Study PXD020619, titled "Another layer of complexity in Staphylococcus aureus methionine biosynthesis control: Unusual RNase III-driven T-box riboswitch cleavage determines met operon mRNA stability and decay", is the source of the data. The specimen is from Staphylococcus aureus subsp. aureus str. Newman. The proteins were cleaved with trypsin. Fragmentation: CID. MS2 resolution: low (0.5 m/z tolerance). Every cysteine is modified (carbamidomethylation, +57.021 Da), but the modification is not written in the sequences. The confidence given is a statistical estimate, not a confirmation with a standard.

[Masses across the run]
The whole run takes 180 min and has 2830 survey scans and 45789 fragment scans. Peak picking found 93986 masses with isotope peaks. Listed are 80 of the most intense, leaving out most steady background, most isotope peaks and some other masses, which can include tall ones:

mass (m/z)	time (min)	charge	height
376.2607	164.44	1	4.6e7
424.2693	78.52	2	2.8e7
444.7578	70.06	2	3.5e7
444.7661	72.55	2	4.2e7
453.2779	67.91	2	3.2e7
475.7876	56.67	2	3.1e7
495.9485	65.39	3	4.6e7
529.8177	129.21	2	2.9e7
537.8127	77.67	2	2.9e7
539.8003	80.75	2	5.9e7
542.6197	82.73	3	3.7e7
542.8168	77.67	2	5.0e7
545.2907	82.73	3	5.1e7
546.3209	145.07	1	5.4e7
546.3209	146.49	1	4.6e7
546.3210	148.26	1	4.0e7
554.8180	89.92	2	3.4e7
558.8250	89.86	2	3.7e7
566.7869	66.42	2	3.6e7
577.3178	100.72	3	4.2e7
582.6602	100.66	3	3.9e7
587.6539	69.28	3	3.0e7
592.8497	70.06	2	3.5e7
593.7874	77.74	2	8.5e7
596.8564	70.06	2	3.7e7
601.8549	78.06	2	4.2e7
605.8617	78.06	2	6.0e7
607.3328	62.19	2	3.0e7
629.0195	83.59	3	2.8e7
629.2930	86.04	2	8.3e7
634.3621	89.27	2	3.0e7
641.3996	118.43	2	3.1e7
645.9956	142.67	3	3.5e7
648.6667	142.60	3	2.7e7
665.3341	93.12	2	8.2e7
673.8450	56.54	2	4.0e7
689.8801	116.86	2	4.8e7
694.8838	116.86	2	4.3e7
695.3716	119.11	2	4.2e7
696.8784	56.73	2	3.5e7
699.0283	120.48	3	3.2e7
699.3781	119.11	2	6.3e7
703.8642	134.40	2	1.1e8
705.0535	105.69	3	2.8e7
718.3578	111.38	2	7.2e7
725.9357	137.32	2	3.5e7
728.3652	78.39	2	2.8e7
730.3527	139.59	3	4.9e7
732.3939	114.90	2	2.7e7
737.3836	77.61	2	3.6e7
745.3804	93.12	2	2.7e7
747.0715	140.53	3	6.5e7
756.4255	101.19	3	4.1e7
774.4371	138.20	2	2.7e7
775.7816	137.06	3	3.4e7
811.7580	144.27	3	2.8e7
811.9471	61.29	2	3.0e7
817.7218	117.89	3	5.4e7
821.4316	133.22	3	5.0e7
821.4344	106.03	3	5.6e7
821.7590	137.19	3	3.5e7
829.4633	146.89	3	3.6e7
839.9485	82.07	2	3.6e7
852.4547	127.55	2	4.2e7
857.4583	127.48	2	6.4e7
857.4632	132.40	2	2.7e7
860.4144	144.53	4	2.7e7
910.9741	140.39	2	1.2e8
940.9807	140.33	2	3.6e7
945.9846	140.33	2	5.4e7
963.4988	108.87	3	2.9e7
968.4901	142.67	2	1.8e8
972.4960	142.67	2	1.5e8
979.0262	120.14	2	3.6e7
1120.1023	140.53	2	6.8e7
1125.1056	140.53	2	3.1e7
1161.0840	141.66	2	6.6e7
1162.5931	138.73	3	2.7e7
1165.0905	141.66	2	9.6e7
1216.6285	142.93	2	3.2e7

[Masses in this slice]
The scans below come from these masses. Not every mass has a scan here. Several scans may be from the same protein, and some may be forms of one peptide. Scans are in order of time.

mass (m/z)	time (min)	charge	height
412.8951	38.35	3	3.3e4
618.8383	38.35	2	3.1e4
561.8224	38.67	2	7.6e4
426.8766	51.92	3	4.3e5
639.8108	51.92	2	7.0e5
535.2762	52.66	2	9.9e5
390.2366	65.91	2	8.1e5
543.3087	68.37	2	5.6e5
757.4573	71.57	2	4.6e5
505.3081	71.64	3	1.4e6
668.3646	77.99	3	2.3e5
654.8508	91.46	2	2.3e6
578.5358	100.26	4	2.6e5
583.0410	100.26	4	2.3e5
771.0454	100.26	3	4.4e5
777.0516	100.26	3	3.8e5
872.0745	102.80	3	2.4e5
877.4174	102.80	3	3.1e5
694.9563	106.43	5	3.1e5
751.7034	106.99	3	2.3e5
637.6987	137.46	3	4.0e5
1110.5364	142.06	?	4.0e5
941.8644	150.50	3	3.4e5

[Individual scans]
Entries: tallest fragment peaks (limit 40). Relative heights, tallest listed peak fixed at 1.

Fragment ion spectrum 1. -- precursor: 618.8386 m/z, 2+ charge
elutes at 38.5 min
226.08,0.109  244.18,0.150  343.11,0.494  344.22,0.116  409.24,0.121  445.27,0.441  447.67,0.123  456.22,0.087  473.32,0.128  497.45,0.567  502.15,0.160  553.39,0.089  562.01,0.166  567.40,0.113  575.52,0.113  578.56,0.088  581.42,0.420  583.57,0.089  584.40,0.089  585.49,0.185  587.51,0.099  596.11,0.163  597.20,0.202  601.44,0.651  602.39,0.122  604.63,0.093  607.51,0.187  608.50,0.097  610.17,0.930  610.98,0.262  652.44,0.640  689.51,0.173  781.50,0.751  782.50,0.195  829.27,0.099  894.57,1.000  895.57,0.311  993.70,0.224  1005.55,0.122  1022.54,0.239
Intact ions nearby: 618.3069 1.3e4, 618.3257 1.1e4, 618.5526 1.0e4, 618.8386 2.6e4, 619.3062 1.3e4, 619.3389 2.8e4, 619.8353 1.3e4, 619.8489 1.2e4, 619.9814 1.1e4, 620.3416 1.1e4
Sequences that fit:
  NEVIEAK[Label:13C(6)15N(2)]PYR[Label:13C(6)15N(4)] - almost certain, 99%
From: Conserved virulence factor B (cvfB, Q99U93)
Fragment assignments:
226.08	b2-H2O
244.18	b2
343.11	b3
445.27	y3
456.22	b4
497.45	y8^2
562.01	y9^2
567.40	b5-H2O
581.42	y4
585.49	b5
610.17	parent-H2O^2
652.44	y5
781.50	y6
782.50	y6 M+1
894.57	y7
895.57	y7 M+1
993.70	y8

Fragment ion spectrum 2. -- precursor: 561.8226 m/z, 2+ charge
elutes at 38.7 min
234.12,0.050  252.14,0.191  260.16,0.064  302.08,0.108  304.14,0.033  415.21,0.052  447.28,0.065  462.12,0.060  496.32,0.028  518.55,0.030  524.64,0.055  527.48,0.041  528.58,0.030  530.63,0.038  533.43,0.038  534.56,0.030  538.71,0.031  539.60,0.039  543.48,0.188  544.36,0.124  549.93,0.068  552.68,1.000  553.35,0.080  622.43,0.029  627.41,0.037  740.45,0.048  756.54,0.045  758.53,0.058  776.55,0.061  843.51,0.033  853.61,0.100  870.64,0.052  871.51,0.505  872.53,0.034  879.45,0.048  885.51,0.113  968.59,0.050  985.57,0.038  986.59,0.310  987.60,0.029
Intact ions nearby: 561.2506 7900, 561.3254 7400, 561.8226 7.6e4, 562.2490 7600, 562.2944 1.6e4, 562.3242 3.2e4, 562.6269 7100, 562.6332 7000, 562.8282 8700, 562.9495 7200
Sequences that fit:
  K[Label:13C(6)15N(2)]TEEYVIPK[Label:13C(6)15N(2)] - almost certain, 99%
From: Uncharacterized protein (NWMN_2348, A0A0H3KAA6)
Fragment assignments:
234.12	y2-H2O
252.14	y2
447.28	y4-NH3
496.32	b4
552.68	parent-H2O^2
627.41	y5
740.45	b6-H2O
756.54	y6
758.53	b6
843.51	a7
853.61	b7-H2O
871.51	b7
872.53	b7 M+1
885.51	y7
986.59	y8
987.60	y8 M+1

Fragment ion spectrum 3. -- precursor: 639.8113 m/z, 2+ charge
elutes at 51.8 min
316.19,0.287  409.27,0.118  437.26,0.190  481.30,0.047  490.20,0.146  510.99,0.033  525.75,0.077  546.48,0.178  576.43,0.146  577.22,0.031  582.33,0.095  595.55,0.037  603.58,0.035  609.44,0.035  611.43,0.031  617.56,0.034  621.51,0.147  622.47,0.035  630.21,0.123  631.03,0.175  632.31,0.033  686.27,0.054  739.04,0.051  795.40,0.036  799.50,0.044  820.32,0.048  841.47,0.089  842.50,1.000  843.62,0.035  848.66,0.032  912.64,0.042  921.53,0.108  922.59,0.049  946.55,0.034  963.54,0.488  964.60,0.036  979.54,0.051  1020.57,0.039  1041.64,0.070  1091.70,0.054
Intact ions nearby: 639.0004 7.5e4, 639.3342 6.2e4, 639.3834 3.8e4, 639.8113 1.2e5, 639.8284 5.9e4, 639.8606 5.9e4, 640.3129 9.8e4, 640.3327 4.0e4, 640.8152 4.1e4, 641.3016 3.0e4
Sequences that fit:
  DIAHPINSDMR[Label:13C(6)15N(4)] - almost certain, 99%
From: Putative septation protein SpoVG (spoVG, A6QEF1)
Fragment assignments:
316.19	y2
409.27	a4
437.26	b4
490.20	y8^2
525.75	y9^2
582.33	y10^2
631.03	parent-H2O^2
632.31	y5
842.50	y7
843.62	y7 M+1
946.55	b9-NH3
963.54	b9
964.60	b9 M+1
979.54	y8

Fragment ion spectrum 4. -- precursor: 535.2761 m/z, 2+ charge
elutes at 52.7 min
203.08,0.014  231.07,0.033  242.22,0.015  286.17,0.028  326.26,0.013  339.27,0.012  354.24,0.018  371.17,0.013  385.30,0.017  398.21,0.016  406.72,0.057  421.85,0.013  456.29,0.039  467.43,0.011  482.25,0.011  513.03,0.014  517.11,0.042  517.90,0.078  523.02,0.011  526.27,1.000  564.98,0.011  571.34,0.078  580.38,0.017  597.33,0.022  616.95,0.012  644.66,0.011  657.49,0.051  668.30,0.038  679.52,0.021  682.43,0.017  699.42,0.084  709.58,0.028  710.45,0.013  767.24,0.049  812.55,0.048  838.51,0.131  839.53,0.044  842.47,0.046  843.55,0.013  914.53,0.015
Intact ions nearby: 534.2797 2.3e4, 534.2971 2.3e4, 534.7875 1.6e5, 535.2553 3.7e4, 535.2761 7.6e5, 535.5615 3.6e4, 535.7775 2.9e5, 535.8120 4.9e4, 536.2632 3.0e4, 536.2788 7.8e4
Sequences that fit:
  QEIQDAVMK[Label:13C(6)15N(2)] - almost certain, 99%
From: Putative septation protein SpoVG (spoVG, A6QEF1)
Fragment assignments:
286.17	y2
385.30	y3
406.72	y7^2
456.29	y4
526.27	parent-H2O^2
571.34	y5
597.33	b5-NH3
668.30	b6-NH3
699.42	y6
812.55	y7

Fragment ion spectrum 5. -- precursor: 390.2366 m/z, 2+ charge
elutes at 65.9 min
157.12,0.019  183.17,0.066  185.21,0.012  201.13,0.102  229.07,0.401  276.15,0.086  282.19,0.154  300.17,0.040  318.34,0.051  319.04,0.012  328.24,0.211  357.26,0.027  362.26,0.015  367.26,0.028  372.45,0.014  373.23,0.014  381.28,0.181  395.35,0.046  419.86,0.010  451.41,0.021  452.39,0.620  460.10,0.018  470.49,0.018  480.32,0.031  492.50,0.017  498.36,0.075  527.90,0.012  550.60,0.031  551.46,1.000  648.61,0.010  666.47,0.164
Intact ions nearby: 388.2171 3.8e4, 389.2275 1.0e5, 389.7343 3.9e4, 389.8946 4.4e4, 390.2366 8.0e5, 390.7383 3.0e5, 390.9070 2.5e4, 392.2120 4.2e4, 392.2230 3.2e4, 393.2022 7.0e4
Sequences that fit:
  IDVGLPR[Label:13C(6)15N(4)] - almost certain, 99%
From: Conserved virulence factor B (cvfB, Q99U93)
Fragment assignments:
185.21	y1
201.13	a2
229.07	b2
276.15	y5^2
282.19	y2
300.17	a3
328.24	b3
357.26	a4
367.26	b4-H2O
381.28	parent-H2O^2
395.35	y3
452.39	y4
480.32	b5-H2O
498.36	b5
551.46	y5
666.47	y6

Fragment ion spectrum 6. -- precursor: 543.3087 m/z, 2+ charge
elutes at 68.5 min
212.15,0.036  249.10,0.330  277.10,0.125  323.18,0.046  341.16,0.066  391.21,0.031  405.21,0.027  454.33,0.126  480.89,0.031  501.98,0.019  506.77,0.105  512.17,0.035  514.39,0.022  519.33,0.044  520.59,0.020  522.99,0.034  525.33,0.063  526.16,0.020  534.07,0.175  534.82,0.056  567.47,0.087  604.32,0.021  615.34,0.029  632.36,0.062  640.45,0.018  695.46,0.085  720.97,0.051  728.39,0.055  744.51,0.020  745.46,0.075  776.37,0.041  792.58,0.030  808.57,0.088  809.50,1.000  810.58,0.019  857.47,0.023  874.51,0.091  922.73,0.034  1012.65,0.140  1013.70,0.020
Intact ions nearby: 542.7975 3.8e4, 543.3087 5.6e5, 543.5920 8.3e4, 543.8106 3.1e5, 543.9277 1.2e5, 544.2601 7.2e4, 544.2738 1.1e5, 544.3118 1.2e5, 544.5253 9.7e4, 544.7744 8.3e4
Sequences that fit:
  YINQILEGK[Label:13C(6)15N(2)] - almost certain, 99%
From: Uncharacterized protein (NWMN_2348, A0A0H3KAA6)
Fragment assignments:
212.15	y2
249.10	a2
277.10	b2
323.18	y3-H2O
341.16	y3
391.21	b3
405.21	y7^2
454.33	y4
519.33	b4
534.07	parent-H2O^2
567.47	y5
604.32	a5
615.34	b5-NH3
632.36	b5
695.46	y6
728.39	b6-NH3
745.46	b6
809.50	y7
810.58	y7 M+1
857.47	b7-NH3
874.51	b7
922.73	y8

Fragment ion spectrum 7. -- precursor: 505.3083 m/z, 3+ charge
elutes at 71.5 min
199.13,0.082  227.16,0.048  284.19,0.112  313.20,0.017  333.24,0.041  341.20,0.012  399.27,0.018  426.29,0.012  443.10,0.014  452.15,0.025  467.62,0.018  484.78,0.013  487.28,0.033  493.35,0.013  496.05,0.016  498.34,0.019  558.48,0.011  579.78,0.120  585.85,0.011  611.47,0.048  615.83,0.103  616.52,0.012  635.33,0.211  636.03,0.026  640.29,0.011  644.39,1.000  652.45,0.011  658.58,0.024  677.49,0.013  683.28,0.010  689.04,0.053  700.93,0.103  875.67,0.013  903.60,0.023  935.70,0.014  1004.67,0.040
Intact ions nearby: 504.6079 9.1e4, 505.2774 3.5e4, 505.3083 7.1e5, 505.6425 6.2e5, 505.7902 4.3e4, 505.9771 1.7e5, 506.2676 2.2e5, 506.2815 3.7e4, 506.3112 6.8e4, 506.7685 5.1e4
Sequences that fit:
  LLESK[Label:13C(6)15N(2)]PVQIVDVR[Label:13C(6)15N(4)] - almost certain, 99%
From: Uncharacterized protein (NWMN_1650, A0A0H3K8U3)
Fragment assignments:
199.13	a2
227.16	b2
284.19	y2
452.15	b8^2
579.78	y10^2
611.47	y5
615.83	b11^2
635.33	y11-H2O^2
644.39	y11^2
658.58	b6-H2O
700.93	y12^2
903.60	b8

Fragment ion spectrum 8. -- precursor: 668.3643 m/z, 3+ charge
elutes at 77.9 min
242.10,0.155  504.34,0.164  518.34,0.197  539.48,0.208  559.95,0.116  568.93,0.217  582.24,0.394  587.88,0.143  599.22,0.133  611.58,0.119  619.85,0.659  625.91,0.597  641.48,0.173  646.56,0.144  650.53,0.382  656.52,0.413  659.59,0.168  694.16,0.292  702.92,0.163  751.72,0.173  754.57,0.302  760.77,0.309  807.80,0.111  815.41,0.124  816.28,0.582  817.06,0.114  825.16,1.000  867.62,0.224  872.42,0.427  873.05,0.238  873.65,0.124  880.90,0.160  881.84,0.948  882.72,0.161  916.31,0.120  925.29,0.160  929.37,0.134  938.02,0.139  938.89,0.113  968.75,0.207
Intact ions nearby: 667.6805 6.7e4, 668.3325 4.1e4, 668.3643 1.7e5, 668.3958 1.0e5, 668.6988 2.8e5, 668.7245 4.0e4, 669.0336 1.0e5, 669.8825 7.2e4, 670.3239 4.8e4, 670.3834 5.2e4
Sequences that fit:
  GAILEDK[Label:13C(6)15N(2)]YHTLIQQTEK[Label:13C(6)15N(2)] - almost certain, 99%
From: Uncharacterized protein (NWMN_2348, A0A0H3KAA6)
Fragment assignments:
242.10	b3
518.34	b9^2
559.95	b10-H2O^2
568.93	b10^2
641.48	y5
694.16	y11-H2O^2
702.92	y11^2
751.72	y12-H2O^2
754.57	y6
760.77	y12^2
825.16	y13^2
867.62	y7
881.84	y14^2
916.31	b16-H2O^2
925.29	b16^2
938.02	y15^2
968.75	y8

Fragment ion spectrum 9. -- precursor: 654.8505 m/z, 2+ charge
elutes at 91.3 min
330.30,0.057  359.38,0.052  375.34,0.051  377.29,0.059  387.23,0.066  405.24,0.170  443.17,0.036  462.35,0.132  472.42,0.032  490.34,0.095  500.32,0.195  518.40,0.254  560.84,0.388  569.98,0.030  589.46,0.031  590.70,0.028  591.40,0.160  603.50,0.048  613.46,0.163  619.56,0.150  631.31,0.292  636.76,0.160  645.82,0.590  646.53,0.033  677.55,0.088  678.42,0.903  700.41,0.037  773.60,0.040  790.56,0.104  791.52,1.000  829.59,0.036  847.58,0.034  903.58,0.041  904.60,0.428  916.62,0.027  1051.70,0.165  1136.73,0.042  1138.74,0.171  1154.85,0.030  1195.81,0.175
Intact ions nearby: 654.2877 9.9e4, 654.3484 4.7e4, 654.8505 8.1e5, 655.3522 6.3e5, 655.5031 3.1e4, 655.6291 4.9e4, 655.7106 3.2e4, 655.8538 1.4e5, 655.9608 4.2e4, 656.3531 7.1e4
Sequences that fit:
  IGSFLLSESGYK[Label:13C(6)15N(2)] - almost certain, 99%
From: Conserved virulence factor B (cvfB, Q99U93)
Fragment assignments:
375.34	y3
377.29	a4
387.23	b4-H2O
405.24	b4
462.35	y4
490.34	a5
500.32	b5-H2O
518.40	b5
560.84	y10-H2O^2
569.98	y10^2
589.46	y11-H2O^2
591.40	y5
603.50	a6
613.46	b6-H2O
645.82	parent-H2O^2
678.42	y6
700.41	b7-H2O
773.60	y7-H2O
791.52	y7
829.59	b8-H2O
847.58	b8
904.60	y8
916.62	b9-H2O
1051.70	y9
1136.73	b11-H2O
1138.74	y10
1154.85	b11
1195.81	y11

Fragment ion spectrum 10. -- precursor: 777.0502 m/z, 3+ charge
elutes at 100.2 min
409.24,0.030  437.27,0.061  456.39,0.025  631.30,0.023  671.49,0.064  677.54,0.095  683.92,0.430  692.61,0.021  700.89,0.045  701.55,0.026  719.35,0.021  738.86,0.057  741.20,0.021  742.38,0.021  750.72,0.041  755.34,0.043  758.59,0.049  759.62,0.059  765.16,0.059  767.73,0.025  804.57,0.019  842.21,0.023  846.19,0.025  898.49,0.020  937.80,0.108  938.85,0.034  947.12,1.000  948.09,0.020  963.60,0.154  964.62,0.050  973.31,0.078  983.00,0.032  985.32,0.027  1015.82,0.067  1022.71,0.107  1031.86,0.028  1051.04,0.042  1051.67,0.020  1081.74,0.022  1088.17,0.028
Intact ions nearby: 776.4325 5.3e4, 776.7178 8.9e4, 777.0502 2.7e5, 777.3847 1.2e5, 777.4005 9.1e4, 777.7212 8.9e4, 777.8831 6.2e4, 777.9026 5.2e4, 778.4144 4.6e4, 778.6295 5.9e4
Relative to scan 3, this peptide measures about 1050.52 Da heavier. Recurring here: that scan's b4 and b9. Moved by the same mass, divided by the ion's charge: that scan's y9^2 to 1051.04 (y18^2 here).
Sequences that fit:
  DIAHPINSDMR[Label:13C(6)15N(4)]QEIQDAVMK[Label:13C(6)15N(2)] - almost certain, 99%
From: Putative septation protein SpoVG (spoVG, A6QEF1)
Fragment assignments:
437.27	b4
677.54	y17^3
683.92	y11^2
898.49	y15^2
937.80	b16^2
947.12	y16^2
963.60	b9
964.62	b9 M+1
1022.71	b18^2
1051.04	y18^2
1088.17	b19^2

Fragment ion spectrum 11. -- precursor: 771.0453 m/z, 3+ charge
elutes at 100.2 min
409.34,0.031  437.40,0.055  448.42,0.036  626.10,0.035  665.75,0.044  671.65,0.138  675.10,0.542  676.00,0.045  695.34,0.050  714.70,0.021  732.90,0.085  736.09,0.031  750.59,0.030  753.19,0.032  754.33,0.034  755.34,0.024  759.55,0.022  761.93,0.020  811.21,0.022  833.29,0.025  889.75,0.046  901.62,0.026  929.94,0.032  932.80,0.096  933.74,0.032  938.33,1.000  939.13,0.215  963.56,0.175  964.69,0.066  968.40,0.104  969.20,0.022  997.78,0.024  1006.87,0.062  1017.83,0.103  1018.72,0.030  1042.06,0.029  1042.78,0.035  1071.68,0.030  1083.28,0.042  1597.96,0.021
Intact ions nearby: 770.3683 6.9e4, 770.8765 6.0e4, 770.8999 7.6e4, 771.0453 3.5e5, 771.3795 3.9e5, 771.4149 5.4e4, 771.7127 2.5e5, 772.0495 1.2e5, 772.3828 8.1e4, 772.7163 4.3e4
Against scan 10, the neutral mass is about 18.01 Da lighter. Shared peaks include scan 10's b4 and b9. Moved by the same mass, divided by the ion's charge: scan 10's y11^2 to 675.10, y15^2 to 889.75, y16^2 to 938.33, y17^3 to 671.65, y18^2 to 1042.06.
Sequences that fit:
  DIAHPINSDMRQEIQDAVMK - almost certain, 99%
From: Putative septation protein SpoVG (spoVG, A6QEF1)
Fragment assignments:
409.34	a4
437.40	b4
448.42	y4
671.65	y17^3
675.10	y11^2
695.34	y18^3
811.21	b14^2
833.29	y14^2
889.75	y15^2
932.80	b16^2
938.33	y16^2
963.56	b9
964.69	b9 M+1
968.40	b17^2
997.78	y17-H2O^2
1006.87	y17^2
1017.83	b18^2
1042.06	y18^2
1083.28	b19^2

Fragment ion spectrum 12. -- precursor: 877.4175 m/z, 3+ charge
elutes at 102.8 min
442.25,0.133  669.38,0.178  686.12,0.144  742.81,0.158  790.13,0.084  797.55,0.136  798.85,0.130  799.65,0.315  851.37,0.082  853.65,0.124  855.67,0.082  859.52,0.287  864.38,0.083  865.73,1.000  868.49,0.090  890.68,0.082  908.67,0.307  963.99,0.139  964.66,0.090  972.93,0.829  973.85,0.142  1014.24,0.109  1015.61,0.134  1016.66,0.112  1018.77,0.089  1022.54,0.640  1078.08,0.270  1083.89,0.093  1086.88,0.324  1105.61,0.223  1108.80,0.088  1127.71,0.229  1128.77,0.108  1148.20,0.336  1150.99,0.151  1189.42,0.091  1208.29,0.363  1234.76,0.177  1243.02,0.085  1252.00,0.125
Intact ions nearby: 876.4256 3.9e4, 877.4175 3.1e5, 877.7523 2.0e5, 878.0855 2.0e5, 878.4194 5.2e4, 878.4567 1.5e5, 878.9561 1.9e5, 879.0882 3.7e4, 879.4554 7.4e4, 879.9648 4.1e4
Sequences that fit:
  QSNEQVEAFLNK[Label:13C(6)15N(2)]ESQWQEEYK[Label:13C(6)15N(2)] - almost certain, 99%
From: Uncharacterized protein (NWMN_2348, A0A0H3KAA6)
Fragment assignments:
442.25	b4-NH3
669.38	b6-NH3
686.12	y10^2
742.81	y11^2
799.65	y12^2
868.49	b8-H2O
890.68	y6
908.67	y14^2
972.93	y15^2
1015.61	b9-H2O
1022.54	y16^2
1086.88	y17^2
1105.61	y8
1148.20	b19-H2O^2
1150.99	y18^2
1208.29	y19^2
1234.76	y9
1252.00	y20^2

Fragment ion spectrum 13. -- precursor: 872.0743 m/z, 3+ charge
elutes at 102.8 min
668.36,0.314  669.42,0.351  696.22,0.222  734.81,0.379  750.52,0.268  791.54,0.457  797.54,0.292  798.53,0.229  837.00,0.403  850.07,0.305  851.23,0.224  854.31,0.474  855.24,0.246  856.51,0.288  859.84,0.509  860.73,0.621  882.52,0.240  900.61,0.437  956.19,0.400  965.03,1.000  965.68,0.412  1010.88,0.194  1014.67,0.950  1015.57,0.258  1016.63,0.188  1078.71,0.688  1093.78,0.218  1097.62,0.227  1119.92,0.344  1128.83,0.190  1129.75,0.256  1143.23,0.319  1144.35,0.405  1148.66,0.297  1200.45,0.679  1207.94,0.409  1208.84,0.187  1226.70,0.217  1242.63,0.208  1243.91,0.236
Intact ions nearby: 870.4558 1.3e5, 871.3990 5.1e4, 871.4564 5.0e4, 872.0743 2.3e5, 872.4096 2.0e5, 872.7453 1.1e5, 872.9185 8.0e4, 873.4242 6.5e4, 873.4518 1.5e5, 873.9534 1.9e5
Compared with scan 12, this peptide measures about 16.03 Da lighter. Shifted by that mass, divided by the ion's charge: that scan's y11^2 to 734.81, y12^2 to 791.54, y14^2 to 900.61, y15^2 to 965.03, y16^2 to 1014.67.
Sequences that fit:
  QSNEQVEAFLNKESQWQEEYK - almost certain, 99%
From: Uncharacterized protein (NWMN_2348, A0A0H3KAA6)
Fragment assignments:
696.22	y5
734.81	y11^2
750.52	b13-H2O^2
791.54	y12^2
882.52	y6
900.61	y14^2
965.03	y15^2
1014.67	y16^2
1078.71	y17^2
1097.62	y8
1143.23	y18^2
1200.45	y19^2
1226.70	y9
1242.63	b11-H2O
1243.91	y20^2

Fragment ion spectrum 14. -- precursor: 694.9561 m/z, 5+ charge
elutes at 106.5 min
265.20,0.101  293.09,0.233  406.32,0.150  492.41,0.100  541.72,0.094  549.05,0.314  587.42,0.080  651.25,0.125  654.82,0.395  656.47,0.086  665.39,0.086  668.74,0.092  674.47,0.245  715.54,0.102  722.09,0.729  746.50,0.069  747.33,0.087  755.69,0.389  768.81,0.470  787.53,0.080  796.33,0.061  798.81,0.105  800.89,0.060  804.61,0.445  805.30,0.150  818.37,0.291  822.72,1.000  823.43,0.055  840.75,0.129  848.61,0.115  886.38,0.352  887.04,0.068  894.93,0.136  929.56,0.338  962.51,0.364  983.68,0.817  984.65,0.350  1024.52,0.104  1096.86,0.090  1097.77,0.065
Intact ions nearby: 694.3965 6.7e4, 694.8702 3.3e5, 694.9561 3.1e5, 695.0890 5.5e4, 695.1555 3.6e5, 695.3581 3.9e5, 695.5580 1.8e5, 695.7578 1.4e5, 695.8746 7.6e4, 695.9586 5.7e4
Sequences that fit:
  LASESVVENMFTPVHDDNLK[Label:13C(6)15N(2)]NEVIEAK[Label:13C(6)15N(2)]PYR[Label:13C(6)15N(4)] - about even, 55%
From: Conserved virulence factor B (cvfB, Q99U93), if the peptide is right
Fragment assignments:
587.42	b6
654.82	b12^2
656.47	y16^3
722.09	y18^3
755.69	y19^3
787.53	a8
800.89	y13^2
804.61	y20^3
886.38	y22^3
929.56	b9 or y23^3
962.51	y24^3
1024.52	y26^3 or y17-H2O^2

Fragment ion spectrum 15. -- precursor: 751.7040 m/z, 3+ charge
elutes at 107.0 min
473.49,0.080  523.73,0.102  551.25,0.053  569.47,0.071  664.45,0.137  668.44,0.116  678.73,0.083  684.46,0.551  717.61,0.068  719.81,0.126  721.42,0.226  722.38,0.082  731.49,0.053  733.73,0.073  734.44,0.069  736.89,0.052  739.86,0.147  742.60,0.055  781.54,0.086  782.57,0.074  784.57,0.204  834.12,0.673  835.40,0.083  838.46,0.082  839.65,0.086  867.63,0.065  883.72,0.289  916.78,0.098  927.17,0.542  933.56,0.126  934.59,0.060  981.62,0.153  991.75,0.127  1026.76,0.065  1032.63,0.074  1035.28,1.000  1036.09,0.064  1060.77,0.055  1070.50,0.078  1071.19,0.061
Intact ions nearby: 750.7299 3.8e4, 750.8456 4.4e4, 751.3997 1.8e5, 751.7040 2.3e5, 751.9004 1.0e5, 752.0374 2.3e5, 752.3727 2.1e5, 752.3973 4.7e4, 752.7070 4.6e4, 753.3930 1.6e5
Sequences that fit:
  LASESVVENMFTPVHDDNLK[Label:13C(6)15N(2)] - almost certain, 99%
From: Conserved virulence factor B (cvfB, Q99U93)
Fragment assignments:
473.49	y8^2
523.73	y9^2 or y13^3
668.44	b7-H2O
719.81	y12^2
731.49	y6-H2O
784.57	y13^2
834.12	y14^2
883.72	y15^2
927.17	y16^2
991.75	y17^2
1035.28	y18^2
1070.50	y19^2

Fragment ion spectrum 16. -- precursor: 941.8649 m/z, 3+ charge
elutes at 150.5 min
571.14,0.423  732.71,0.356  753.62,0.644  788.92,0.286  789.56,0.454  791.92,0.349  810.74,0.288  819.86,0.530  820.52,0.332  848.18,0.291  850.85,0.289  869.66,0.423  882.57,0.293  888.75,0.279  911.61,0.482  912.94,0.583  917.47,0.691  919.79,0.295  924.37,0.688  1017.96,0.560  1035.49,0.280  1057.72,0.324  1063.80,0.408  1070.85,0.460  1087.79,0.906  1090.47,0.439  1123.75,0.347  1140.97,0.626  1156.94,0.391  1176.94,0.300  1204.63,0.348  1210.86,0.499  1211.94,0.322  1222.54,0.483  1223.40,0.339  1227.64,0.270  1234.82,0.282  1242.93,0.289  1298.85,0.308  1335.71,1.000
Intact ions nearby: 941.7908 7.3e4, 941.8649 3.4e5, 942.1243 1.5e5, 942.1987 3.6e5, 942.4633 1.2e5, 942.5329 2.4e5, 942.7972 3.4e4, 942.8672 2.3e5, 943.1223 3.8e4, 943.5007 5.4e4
Sequences that fit:
  ALDK[Label:13C(6)15N(2)]DIVGSIEFLEVVGLQGSTYLLK[Label:13C(6)15N(2)] - highly likely, 90%
From: Conserved virulence factor B (cvfB, Q99U93)
Fragment assignments:
732.71	y6
789.56	y7
810.74	b15-H2O^2
819.86	b15^2
820.52	b8
888.75	b17-H2O^2
917.47	y8
1017.96	b19^2
1087.79	y10
1090.47	b21^2
1140.97	b22^2
1222.54	b23^2
1335.71	b25^2

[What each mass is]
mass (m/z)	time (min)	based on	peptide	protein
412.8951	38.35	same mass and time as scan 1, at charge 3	NEVIEAK[Label:13C(6)15N(2)]PYR[Label:13C(6)15N(4)]	cvfB
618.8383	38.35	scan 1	NEVIEAK[Label:13C(6)15N(2)]PYR[Label:13C(6)15N(4)]	cvfB
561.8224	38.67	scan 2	K[Label:13C(6)15N(2)]TEEYVIPK[Label:13C(6)15N(2)]	Uncharacterized protein (A0A0H3KAA6)
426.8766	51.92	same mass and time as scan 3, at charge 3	DIAHPINSDMR[Label:13C(6)15N(4)]	spoVG
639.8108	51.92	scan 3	DIAHPINSDMR[Label:13C(6)15N(4)]	spoVG
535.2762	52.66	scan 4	QEIQDAVMK[Label:13C(6)15N(2)]	spoVG
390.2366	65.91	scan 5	IDVGLPR[Label:13C(6)15N(4)]	cvfB
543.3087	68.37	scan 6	YINQILEGK[Label:13C(6)15N(2)]	Uncharacterized protein (A0A0H3KAA6)
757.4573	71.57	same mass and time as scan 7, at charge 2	LLESK[Label:13C(6)15N(2)]PVQIVDVR[Label:13C(6)15N(4)]	Uncharacterized protein (A0A0H3K8U3)
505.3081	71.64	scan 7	LLESK[Label:13C(6)15N(2)]PVQIVDVR[Label:13C(6)15N(4)]	Uncharacterized protein (A0A0H3K8U3)
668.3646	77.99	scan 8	GAILEDK[Label:13C(6)15N(2)]YHTLIQQTEK[Label:13C(6)15N(2)]	Uncharacterized protein (A0A0H3KAA6)
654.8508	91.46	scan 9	IGSFLLSESGYK[Label:13C(6)15N(2)]	cvfB
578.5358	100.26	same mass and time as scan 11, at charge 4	DIAHPINSDMRQEIQDAVMK	spoVG
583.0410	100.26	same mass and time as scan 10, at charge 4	DIAHPINSDMR[Label:13C(6)15N(4)]QEIQDAVMK[Label:13C(6)15N(2)]	spoVG
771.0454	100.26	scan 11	DIAHPINSDMRQEIQDAVMK	spoVG
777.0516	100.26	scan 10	DIAHPINSDMR[Label:13C(6)15N(4)]QEIQDAVMK[Label:13C(6)15N(2)]	spoVG
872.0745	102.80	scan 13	QSNEQVEAFLNKESQWQEEYK	Uncharacterized protein (A0A0H3KAA6)
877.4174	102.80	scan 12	QSNEQVEAFLNK[Label:13C(6)15N(2)]ESQWQEEYK[Label:13C(6)15N(2)]	Uncharacterized protein (A0A0H3KAA6)
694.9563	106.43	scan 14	LASESVVENMFTPVHDDNLK[Label:13C(6)15N(2)]NEVIEAK[Label:13C(6)15N(2)]PYR[Label:13C(6)15N(4)] (uncertain)	cvfB, if the peptide is right
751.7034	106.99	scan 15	LASESVVENMFTPVHDDNLK[Label:13C(6)15N(2)]	cvfB
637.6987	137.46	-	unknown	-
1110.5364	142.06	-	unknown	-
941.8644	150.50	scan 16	ALDK[Label:13C(6)15N(2)]DIVGSIEFLEVVGLQGSTYLLK[Label:13C(6)15N(2)]	cvfB

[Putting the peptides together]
- Scans 1, 5, 9, 15 and 16: 5 peptides of Conserved virulence factor B (cvfB, Q99U93). These scans cover residues 2-27, 94-100, 139-168 and 172-183 of its 300 residues. Scan 14 may belong here too.
- Scans 2, 6, 8, 12 and 13: 4 peptides of Uncharacterized protein (NWMN_2348, A0A0H3KAA6). These scans cover residues 5-25, 72-88, 131-139 and 186-194 of its 199 residues.
- Scans 3, 4, 10 and 11: 3 peptides of Putative septation protein SpoVG (spoVG, A6QEF1). These scans cover residues 59-78 of its 100 residues.